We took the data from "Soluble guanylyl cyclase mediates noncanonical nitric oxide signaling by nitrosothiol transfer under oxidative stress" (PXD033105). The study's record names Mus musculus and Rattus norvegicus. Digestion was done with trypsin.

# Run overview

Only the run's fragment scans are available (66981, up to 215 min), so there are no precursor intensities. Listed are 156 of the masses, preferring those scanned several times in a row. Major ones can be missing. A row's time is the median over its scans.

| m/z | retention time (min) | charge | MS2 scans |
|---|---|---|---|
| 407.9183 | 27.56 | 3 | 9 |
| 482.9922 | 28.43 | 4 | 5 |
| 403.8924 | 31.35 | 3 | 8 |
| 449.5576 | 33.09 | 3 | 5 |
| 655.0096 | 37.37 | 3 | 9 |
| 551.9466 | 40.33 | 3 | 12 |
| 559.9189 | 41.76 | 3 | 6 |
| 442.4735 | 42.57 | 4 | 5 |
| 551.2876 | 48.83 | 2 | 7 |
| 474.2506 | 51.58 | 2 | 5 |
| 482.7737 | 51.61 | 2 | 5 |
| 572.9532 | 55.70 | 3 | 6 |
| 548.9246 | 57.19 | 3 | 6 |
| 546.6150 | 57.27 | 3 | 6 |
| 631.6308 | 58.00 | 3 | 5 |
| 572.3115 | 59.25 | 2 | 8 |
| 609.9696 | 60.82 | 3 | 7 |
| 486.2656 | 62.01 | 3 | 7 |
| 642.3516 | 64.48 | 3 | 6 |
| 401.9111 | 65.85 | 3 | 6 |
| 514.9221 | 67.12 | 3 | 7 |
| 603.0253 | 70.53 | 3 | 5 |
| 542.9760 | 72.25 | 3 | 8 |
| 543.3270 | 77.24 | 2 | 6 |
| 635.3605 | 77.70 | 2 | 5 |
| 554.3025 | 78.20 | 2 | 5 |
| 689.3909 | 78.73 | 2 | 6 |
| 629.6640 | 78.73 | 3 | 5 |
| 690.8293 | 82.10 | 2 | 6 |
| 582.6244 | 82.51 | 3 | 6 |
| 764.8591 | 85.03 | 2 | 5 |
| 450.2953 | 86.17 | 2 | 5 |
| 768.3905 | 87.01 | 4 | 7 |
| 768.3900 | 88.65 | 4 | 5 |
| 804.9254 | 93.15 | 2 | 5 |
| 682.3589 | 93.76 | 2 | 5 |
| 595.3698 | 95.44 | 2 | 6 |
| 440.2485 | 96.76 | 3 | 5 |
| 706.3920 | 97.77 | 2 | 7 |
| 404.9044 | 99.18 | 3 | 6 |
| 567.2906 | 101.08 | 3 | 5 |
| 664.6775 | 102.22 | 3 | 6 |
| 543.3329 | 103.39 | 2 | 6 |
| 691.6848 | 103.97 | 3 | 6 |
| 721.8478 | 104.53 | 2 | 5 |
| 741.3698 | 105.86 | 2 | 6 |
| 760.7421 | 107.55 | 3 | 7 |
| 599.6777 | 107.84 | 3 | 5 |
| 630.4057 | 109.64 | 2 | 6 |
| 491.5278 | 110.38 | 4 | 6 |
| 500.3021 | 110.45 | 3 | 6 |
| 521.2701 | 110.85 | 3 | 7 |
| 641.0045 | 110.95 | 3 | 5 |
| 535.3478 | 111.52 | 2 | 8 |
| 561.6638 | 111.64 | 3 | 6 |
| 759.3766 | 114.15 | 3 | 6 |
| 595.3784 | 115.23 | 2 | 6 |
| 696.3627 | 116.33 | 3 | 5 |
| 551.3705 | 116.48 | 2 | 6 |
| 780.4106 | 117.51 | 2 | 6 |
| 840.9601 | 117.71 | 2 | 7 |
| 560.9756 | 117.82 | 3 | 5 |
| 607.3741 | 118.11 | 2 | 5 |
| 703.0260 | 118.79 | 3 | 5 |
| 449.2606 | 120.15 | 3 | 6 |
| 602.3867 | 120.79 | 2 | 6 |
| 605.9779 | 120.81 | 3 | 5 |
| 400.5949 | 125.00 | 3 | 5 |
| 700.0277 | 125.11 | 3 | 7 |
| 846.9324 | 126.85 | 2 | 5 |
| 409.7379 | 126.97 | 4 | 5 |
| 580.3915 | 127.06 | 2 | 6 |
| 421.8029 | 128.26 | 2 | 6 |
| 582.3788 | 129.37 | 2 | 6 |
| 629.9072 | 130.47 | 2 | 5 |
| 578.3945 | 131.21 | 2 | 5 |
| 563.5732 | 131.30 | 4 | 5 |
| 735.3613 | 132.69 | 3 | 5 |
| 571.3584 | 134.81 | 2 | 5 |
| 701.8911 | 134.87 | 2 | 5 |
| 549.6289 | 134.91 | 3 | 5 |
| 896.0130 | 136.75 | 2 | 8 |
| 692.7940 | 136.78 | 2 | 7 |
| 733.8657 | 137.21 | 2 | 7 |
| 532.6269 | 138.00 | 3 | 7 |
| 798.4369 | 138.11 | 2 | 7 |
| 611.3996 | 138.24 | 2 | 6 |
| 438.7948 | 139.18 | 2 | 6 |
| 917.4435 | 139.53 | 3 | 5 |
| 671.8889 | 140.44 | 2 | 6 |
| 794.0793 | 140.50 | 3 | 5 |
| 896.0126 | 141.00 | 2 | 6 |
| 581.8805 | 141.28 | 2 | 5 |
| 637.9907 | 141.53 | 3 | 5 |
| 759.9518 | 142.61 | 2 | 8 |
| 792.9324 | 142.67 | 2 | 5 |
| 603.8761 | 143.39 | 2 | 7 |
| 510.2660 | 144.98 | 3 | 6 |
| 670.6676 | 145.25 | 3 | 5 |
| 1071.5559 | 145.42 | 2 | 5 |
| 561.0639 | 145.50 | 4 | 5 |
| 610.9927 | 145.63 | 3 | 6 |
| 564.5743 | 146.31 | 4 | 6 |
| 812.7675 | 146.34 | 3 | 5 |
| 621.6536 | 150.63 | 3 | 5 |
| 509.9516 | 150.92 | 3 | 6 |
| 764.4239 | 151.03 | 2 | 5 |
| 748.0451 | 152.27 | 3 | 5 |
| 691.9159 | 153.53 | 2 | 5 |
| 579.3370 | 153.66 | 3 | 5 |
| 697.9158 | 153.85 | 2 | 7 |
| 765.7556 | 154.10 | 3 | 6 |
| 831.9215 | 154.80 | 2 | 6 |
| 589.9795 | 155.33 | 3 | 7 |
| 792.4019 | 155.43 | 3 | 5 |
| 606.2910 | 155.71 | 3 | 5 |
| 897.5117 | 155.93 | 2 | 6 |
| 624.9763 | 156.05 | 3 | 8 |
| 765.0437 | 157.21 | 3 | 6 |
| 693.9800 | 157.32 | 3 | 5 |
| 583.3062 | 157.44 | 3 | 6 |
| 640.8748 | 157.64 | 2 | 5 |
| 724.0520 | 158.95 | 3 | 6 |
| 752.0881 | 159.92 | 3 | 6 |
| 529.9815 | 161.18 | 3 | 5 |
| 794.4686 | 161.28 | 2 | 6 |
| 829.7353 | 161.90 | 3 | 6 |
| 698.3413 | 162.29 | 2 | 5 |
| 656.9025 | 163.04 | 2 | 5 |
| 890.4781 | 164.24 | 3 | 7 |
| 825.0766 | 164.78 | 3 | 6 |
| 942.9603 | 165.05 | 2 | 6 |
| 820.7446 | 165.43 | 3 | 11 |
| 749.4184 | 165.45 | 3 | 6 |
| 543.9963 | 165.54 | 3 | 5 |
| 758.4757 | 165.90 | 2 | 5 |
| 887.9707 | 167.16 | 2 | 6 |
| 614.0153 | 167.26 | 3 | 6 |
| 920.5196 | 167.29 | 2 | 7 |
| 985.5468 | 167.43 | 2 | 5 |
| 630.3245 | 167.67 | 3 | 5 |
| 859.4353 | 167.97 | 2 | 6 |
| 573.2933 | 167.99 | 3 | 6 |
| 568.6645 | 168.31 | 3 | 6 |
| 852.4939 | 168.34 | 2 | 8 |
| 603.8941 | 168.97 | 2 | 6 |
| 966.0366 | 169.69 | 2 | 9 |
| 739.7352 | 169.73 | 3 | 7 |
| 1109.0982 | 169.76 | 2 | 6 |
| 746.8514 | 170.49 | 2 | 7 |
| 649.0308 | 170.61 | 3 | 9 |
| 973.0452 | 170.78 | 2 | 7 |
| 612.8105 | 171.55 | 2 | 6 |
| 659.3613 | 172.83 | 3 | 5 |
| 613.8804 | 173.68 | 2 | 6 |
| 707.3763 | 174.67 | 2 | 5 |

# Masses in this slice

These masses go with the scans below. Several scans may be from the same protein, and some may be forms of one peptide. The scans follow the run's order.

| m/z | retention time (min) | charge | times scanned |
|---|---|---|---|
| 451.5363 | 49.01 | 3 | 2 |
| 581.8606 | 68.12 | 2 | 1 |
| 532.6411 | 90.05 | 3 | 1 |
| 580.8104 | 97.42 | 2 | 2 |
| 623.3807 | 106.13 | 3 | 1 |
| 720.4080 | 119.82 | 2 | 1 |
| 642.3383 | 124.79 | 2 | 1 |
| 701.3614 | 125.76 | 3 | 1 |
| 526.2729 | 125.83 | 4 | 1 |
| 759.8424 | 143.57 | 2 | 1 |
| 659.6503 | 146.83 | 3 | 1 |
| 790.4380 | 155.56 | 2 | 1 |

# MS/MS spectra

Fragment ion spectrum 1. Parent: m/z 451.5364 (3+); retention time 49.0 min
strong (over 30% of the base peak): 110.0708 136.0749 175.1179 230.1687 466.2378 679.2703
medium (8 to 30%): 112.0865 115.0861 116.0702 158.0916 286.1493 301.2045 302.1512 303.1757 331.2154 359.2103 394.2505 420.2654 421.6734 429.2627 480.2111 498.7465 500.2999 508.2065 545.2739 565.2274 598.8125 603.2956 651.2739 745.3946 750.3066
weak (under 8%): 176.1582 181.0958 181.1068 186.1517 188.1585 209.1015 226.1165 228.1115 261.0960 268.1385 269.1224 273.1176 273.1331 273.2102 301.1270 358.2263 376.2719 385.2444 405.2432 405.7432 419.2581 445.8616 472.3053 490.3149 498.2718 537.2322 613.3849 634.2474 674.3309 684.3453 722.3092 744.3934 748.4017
Putative peptide: (tmt)-EC(mmts)GNAHYQR 99%
Protein: Peptidyl-prolyl cis-trans isomerase FKBP8 (Fkbp8, Q3B7U9, Rattus norvegicus)
Fragment matches: immonium H (110.0708); immonium R-NH3 (112.0865); immonium Y (136.0749); y(1)-NH3 (158.0916); y(1) (175.1179); int. AH-CO (181.1068); int. AH (209.1015); whole tag (230.1687); int. HY-CO (273.1331); y(2)-NH3 (286.1493); int. HY (301.1270); y(4)++ (302.1512); y(2) (303.1757); a(1) (331.2154); b(1) (359.2103); precursor-NH3+++ (445.8616); y(3) (466.2378); a(2) (480.2111); b(2) (508.2065); a(3) (537.2322); b(3) (565.2274); y(4) (603.2956); a(4) (651.2739); y(5) (674.3309); b(4) (679.2703); a(5) (722.3092); b(5) (750.3066)

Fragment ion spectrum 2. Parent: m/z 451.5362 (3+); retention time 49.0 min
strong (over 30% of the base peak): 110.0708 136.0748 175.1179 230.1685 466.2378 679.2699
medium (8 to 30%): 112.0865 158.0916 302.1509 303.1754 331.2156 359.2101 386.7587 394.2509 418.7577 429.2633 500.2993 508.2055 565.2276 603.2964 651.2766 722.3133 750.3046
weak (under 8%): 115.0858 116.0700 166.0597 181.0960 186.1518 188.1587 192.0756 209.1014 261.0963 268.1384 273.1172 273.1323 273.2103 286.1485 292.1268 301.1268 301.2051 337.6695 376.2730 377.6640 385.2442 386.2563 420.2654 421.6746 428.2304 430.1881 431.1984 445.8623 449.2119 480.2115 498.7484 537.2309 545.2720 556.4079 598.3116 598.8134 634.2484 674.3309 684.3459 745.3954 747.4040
The same precursor as scan 1 and at about the same time. Recurring here: scan 1's b(4), b(5), y(1), y(2), y(3), y(4), y(4)++ and y(5).
Putative peptide: (tmt)-EC(mmts)GNAHYQR 99%
Protein: Peptidyl-prolyl cis-trans isomerase FKBP8 (Fkbp8, Q3B7U9, Rattus norvegicus)
Fragment matches: immonium H (110.0708); immonium R-NH3 (112.0865); immonium Y (136.0748); y(1)-NH3 (158.0916); y(1) (175.1179); int. AH (209.1014); whole tag (230.1685); int. HY-CO (273.1323); y(2)-NH3 (286.1485); int. YQ (292.1268); int. HY (301.1268); y(4)++ (302.1509); y(2) (303.1754); a(1) (331.2156); y(5)++ (337.6695); b(1) (359.2101); precursor-NH3+++ (445.8623); y(3)-NH3 (449.2119); y(3) (466.2378); a(2) (480.2115); b(2) (508.2055); a(3) (537.2309); b(3) (565.2276); y(4) (603.2964); a(4) (651.2766); y(5) (674.3309); b(4) (679.2699); a(5) (722.3133); b(5) (750.3046)

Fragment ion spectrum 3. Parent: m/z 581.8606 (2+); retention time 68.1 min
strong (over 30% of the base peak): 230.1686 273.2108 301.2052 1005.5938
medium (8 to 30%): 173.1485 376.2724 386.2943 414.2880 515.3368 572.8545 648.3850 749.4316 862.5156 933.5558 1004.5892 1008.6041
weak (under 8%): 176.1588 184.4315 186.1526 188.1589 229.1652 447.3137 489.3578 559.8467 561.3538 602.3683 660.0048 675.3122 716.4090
Putative peptide: (tmt)-AITSNAK(tmt) 99%
Protein: Peptidyl-prolyl cis-trans isomerase FKBP8 (Fkbp8, Q3B7U9, Rattus norvegicus)
Fragment matches: whole tag (230.1686); a(1) (273.2108); b(1) (301.2052); y(1) (376.2724); a(2) (386.2943); b(2) (414.2880); y(2) (447.3137); b(3) (515.3368); y(3) (561.3538); precursor-H2O++ (572.8545); b(4) (602.3683); y(4) (648.3850); b(5) (716.4090); y(5) (749.4316); y(6) (862.5156)

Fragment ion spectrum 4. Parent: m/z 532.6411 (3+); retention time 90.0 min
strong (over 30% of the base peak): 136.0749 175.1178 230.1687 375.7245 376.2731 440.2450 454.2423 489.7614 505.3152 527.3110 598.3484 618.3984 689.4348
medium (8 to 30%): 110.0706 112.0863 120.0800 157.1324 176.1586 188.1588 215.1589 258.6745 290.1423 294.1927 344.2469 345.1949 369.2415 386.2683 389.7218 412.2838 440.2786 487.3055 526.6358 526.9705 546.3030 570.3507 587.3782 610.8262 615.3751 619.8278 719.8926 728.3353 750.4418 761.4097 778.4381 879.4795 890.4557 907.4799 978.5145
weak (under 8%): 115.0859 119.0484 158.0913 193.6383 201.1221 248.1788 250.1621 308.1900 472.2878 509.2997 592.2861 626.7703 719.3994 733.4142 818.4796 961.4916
Putative peptide: (tmt)-RASAYEALEK(tmt) 99%
Protein: Mitochondrial import receptor subunit TOM34 (Tomm34, Q3KRD5, Rattus norvegicus)
Fragment matches: immonium R-NH3 (112.0863); immonium Y (136.0749); b(1)++ (193.6383); whole tag (230.1687); b(4)++ (308.1900); y(1) (376.2731); b(1) (386.2683); b(5)++ (389.7218); b(2)-NH3 (440.2786); b(6)++ (454.2423); y(2)-H2O (487.3055); b(7)++ (489.7614); y(2) (505.3152); precursor-H2O+++ (526.6358); precursor-NH3+++ (526.9705); b(3)-NH3 (527.3110); b(8)++ (546.3030); a(4) (587.3782); b(4)-NH3 (598.3484); b(9)++ (610.8262); b(4) (615.3751); y(3) (618.3984); y(4) (689.4348); a(5) (750.4418); b(5)-NH3 (761.4097); b(5) (778.4381); y(5) (818.4796); a(6) (879.4795); b(6)-NH3 (890.4557); b(6) (907.4799); b(7)-NH3 (961.4916); b(7) (978.5145)

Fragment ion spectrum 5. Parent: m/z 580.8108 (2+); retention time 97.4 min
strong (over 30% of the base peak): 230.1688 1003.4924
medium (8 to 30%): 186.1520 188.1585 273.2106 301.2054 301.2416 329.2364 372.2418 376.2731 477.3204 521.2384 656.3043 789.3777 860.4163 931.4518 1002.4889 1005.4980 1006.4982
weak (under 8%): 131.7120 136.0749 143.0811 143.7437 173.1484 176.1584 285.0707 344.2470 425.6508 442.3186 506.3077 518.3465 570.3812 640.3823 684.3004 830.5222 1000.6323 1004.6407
Putative peptide: no confident match

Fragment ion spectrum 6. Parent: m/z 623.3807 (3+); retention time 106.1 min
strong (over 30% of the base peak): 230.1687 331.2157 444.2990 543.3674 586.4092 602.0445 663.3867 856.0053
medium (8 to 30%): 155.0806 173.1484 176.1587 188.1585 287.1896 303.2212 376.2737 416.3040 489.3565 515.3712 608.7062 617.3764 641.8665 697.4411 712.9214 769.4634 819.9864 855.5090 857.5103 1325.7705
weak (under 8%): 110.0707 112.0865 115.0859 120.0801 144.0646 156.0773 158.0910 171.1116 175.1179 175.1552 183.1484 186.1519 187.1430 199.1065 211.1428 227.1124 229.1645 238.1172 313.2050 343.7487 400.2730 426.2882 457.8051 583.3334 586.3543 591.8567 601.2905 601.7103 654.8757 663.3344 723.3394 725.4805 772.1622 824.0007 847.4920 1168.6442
Putative peptide: (tmt)-TLVPGPTGSSRPLK(tmt) 99%
Protein: Peptidyl-prolyl cis-trans isomerase FKBP8 (Fkbp8, Q3B7U9, Rattus norvegicus)
Fragment matches: immonium R-NH3 (112.0865); int. PG (155.0806); int. PT-CO (171.1116); int. PL-CO (183.1484); int. PT (199.1065); int. PL (211.1428); whole tag (230.1687); a(1) (303.2212); b(1) (331.2157); y(1) (376.2737); a(2) (416.3040); b(2)-H2O (426.2882); b(2) (444.2990); y(2) (489.3565); a(3) (515.3712); b(3) (543.3674); y(9)++ (586.3543); y(3) (586.4092); precursor-H2O+++ (617.3764); b(11)++ (641.8665); y(11)-NH3++ (654.8757); y(11)++ (663.3867); b(5) (697.4411); y(12)++ (712.9214); y(4)-NH3 (725.4805); y(13)++ (769.4634); y(11) (1325.7705)

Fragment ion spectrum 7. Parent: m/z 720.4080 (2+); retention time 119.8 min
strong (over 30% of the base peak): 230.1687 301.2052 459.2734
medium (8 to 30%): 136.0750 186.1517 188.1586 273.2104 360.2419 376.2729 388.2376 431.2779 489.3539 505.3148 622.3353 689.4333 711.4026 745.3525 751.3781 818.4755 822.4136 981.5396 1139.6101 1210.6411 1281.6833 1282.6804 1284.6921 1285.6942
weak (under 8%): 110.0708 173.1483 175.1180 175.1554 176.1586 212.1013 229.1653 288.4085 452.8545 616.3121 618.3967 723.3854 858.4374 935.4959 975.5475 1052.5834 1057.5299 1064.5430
Compared with scan 4, the neutral mass is about 156.10 Da lighter. The peaks in common include that scan's y(1), y(2), y(3), y(4) and y(5). Moved by the same mass: scan 4's b(4) to 459.2734 (b(3) here), b(5) to 622.3353 (b(4) here), b(6) to 751.3781 (b(5) here), b(7) to 822.4136 (b(6) here).
Putative peptide: (tmt)-ASAYEALEK(tmt) 99%
Protein: Mitochondrial import receptor subunit TOM34 (Tomm34, Q3KRD5, Rattus norvegicus)
Fragment matches: immonium Y (136.0750); whole tag (230.1687); a(1) (273.2104); b(1) (301.2052); a(2) (360.2419); y(1) (376.2729); b(2) (388.2376); a(3) (431.2779); b(3) (459.2734); y(2) (505.3148); y(3) (618.3967); b(4) (622.3353); y(4) (689.4333); precursor-H2O++ (711.4026); a(5) (723.3854); b(5) (751.3781); y(5) (818.4755); b(6) (822.4136); b(7) (935.4959); y(6) (981.5396); y(7) (1052.5834); b(8) (1064.5430); y(8) (1139.6101)

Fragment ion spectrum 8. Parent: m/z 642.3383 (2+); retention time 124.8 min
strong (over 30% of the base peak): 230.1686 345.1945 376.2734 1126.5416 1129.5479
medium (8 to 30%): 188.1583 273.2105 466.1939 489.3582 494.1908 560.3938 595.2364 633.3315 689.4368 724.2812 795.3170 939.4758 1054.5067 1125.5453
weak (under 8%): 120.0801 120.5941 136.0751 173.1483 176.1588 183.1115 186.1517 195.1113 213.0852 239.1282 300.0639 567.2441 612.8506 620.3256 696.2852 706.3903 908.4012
Putative peptide: (tmt)-DC(mmts)TEALK(tmt) 99%
Protein: Mitochondrial import receptor subunit TOM34 (Tomm34, Q3KRD5, Rattus norvegicus)
Fragment matches: whole tag (230.1686); b(1) (345.1945); y(1) (376.2734); a(2) (466.1939); y(2) (489.3582); b(2) (494.1908); y(3) (560.3938); a(3) (567.2441); b(3) (595.2364); precursor-H2O++ (633.3315); y(4) (689.4368); a(4) (696.2852); b(4) (724.2812); b(5) (795.3170); b(6) (908.4012); y(6) (939.4758)

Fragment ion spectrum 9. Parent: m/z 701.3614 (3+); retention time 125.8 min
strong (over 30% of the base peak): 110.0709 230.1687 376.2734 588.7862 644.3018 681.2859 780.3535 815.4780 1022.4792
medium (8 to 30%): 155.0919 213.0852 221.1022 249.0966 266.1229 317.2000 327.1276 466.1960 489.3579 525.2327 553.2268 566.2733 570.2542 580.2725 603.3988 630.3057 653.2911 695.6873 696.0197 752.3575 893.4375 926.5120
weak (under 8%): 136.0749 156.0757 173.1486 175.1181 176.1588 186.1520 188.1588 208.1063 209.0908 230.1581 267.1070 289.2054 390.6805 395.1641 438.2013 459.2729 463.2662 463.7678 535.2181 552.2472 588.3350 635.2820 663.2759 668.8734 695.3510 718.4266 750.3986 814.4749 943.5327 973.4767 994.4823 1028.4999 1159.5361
Putative peptide: (tmt)-SC(mmts)SQVLEHQPDNIK(tmt) 99%
Protein: Peptidyl-prolyl cis-trans isomerase FKBP8 (Fkbp8, Q3B7U9, Rattus norvegicus)
Fragment matches: immonium H (110.0709); int. PD (213.0852); whole tag (230.1687); int. EH-H2O (249.0966); int. HQ (266.1229); int. EH (267.1070); a(1) (289.2054); b(1) (317.2000); int. PDN (327.1276); y(1) (376.2734); int. EHQ (395.1641); a(2) (438.2013); y(6)-H2O++ (463.2662); b(2) (466.1960); y(2) (489.3579); a(3) (525.2327); b(3)-H2O (535.2181); b(3) (553.2268); b(8)++ (580.2725); y(3) (603.3988); b(9)++ (644.3018); a(4) (653.2911); b(4)-H2O (663.2759); b(4) (681.2859); precursor-H2O+++ (695.3510); precursor-NH3+++ (695.6873); precursor-NH3+++ iso1 (696.0197); y(4) (718.4266); a(5) (752.3575); b(5) (780.3535); y(5) (815.4780); b(6) (893.4375); y(6)-NH3 (926.5120); y(6) (943.5327); a(7) (994.4823); b(7) (1022.4792); b(8) (1159.5361)

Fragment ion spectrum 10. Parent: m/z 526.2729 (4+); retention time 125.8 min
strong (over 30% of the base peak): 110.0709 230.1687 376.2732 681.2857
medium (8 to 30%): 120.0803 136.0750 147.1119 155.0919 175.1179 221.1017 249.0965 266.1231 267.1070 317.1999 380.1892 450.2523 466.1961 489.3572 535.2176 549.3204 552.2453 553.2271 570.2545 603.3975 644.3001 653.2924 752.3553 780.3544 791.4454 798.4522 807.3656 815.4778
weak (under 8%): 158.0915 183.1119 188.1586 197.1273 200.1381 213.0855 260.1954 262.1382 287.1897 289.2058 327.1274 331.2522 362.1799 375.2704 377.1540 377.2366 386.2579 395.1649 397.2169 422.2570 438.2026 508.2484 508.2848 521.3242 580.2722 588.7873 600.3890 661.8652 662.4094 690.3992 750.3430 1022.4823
Same neutral mass as scan 9, in a different charge state and at about the same time. Recurring here: scan 9's b(5), b(7), b(8)++, b(9)++, y(1), y(2), y(3) and y(5).
Putative peptide: (tmt)-SC(mmts)SQVLEHQPDNIK(tmt) 99%
Protein: Peptidyl-prolyl cis-trans isomerase FKBP8 (Fkbp8, Q3B7U9, Rattus norvegicus)
Fragment matches: immonium H (110.0709); int. PD (213.0855); whole tag (230.1687); int. EH-H2O (249.0965); int. HQ (266.1231); int. EH (267.1070); a(1) (289.2058); b(1) (317.1999); int. PDN (327.1274); int. LEH-H2O (362.1799); y(1) (376.2732); int. EHQ-H2O (377.1540); int. LEH (380.1892); int. EHQ (395.1649); a(2) (438.2026); b(2) (466.1961); y(2) (489.3572); int. LEHQ (508.2484); b(3)-H2O (535.2176); b(3) (553.2271); b(8)++ (580.2722); y(3) (603.3975); b(9)++ (644.3001); a(4) (653.2924); y(9)++ (661.8652); b(4) (681.2857); b(11)++ (750.3430); a(5) (752.3553); b(5) (780.3544); y(5)-NH3 (798.4522); b(12)++ (807.3656); y(5) (815.4778); b(7) (1022.4823)

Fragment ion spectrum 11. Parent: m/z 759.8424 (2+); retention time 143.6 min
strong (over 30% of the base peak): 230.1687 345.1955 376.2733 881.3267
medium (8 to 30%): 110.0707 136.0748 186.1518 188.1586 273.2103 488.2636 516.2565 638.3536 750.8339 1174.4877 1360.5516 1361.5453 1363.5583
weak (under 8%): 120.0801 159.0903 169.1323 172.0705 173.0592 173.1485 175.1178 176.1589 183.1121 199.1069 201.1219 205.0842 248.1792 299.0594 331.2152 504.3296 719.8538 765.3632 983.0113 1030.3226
Putative peptide: (tmt)-DGNC(mmts)TDC(mmts)IK(tmt) 98%
Protein: Mitochondrial import receptor subunit TOM34 (Tomm34, Q3KRD5, Rattus norvegicus)
Fragment matches: whole tag (230.1687); b(1) (345.1955); y(1) (376.2733); a(3) (488.2636); b(3) (516.2565); y(3) (638.3536); precursor-H2O++ (750.8339); b(6) (881.3267); b(7) (1030.3226); y(8) (1174.4877)

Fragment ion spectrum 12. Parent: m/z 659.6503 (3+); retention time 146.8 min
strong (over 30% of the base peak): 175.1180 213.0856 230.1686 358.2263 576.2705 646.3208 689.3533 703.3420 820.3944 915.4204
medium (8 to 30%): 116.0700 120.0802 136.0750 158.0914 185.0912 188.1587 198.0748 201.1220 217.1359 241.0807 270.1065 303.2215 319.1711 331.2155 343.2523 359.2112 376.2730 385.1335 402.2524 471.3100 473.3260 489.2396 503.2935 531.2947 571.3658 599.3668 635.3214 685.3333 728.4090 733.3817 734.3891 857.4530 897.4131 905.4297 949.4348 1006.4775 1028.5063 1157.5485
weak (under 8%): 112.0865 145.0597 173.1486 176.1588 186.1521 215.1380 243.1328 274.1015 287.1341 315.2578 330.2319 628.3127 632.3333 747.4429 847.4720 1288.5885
Putative peptide: (tmt)-TAEDGPDLEMLSGQER 99%
Protein: Peptidyl-prolyl cis-trans isomerase FKBP8 (Fkbp8, Q3B7U9, Rattus norvegicus)
Fragment matches: immonium R-NH3 (112.0865); int. SG (145.0597); y(1)-NH3 (158.0914); y(1) (175.1180); int. PD-CO (185.0912); int. LS (201.1220); int. PD (213.0856); int. LE-CO (215.1380); whole tag (230.1686); int. LE (243.1328); int. DGP (270.1065); y(2)-NH3 (287.1341); a(1) (303.2215); b(1) (331.2155); int. DGPD (385.1335); b(2) (402.2524); y(4) (489.2396); b(3) (531.2947); y(5) (576.2705); b(4)-H2O (628.3127); b(4) (646.3208); b(5)-H2O (685.3333); y(6) (689.3533); b(5) (703.3420); y(7) (820.3944); b(7)-H2O (897.4131); b(7) (915.4204); y(8) (949.4348); b(8) (1028.5063); b(9) (1157.5485); b(10) (1288.5885)

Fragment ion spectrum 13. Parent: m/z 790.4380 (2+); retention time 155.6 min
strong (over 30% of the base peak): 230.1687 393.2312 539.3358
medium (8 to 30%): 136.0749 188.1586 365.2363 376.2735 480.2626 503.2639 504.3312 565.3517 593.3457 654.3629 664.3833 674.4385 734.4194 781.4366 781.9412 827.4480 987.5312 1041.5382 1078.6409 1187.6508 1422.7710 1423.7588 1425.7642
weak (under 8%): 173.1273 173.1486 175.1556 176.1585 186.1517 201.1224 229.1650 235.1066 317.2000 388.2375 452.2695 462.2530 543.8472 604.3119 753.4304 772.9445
Putative peptide: (tmt)-YSLAYVDYK(tmt) 99%
Protein: Mitochondrial import receptor subunit TOM34 (Tomm34, Q3KRD5, Rattus norvegicus)
Fragment matches: immonium Y (136.0749); int. SL-CO (173.1273); int. SL (201.1224); whole tag (230.1687); int. AY (235.1066); a(1) (365.2363); y(1) (376.2735); b(1) (393.2312); a(2) (452.2695); b(2)-H2O (462.2530); b(2) (480.2626); y(2) (539.3358); a(3) (565.3517); b(3) (593.3457); y(3) (654.3629); b(4) (664.3833); y(4) (753.4304); precursor-H2O++ (781.4366); precursor-H2O++ iso1 (781.9412); b(5) (827.4480); y(6) (987.5312); b(7) (1041.5382); y(8) (1187.6508)

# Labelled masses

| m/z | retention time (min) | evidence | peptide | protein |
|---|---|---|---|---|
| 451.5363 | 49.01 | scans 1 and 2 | (tmt)-EC(mmts)GNAHYQR | Fkbp8 |
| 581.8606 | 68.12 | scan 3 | (tmt)-AITSNAK(tmt) | Fkbp8 |
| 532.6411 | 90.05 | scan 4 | (tmt)-RASAYEALEK(tmt) | Tomm34 |
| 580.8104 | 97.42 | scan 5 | unassigned | - |
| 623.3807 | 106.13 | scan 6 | (tmt)-TLVPGPTGSSRPLK(tmt) | Fkbp8 |
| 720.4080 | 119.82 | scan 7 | (tmt)-ASAYEALEK(tmt) | Tomm34 |
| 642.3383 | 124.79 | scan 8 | (tmt)-DC(mmts)TEALK(tmt) | Tomm34 |
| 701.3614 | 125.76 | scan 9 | (tmt)-SC(mmts)SQVLEHQPDNIK(tmt) | Fkbp8 |
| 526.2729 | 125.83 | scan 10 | (tmt)-SC(mmts)SQVLEHQPDNIK(tmt) | Fkbp8 |
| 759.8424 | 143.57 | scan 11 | (tmt)-DGNC(mmts)TDC(mmts)IK(tmt) | Tomm34 |
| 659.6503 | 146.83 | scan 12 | (tmt)-TAEDGPDLEMLSGQER | Fkbp8 |
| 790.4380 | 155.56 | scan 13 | (tmt)-YSLAYVDYK(tmt) | Tomm34 |

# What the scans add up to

- Scans 1, 2, 3, 6, 9, 10 and 12: 5 peptides of Peptidyl-prolyl cis-trans isomerase FKBP8 (Fkbp8, Q3B7U9, Rattus norvegicus). These scans cover residues 96-109, 193-208, 217-225, 241-247 and 285-298 of its 403 residues.
- Scans 4, 7, 8, 11 and 13: 5 peptides of Mitochondrial import receptor subunit TOM34 (Tomm34, Q3KRD5, Rattus norvegicus). These scans cover residues 64-72, 91-109 and 249-255 of its 309 residues.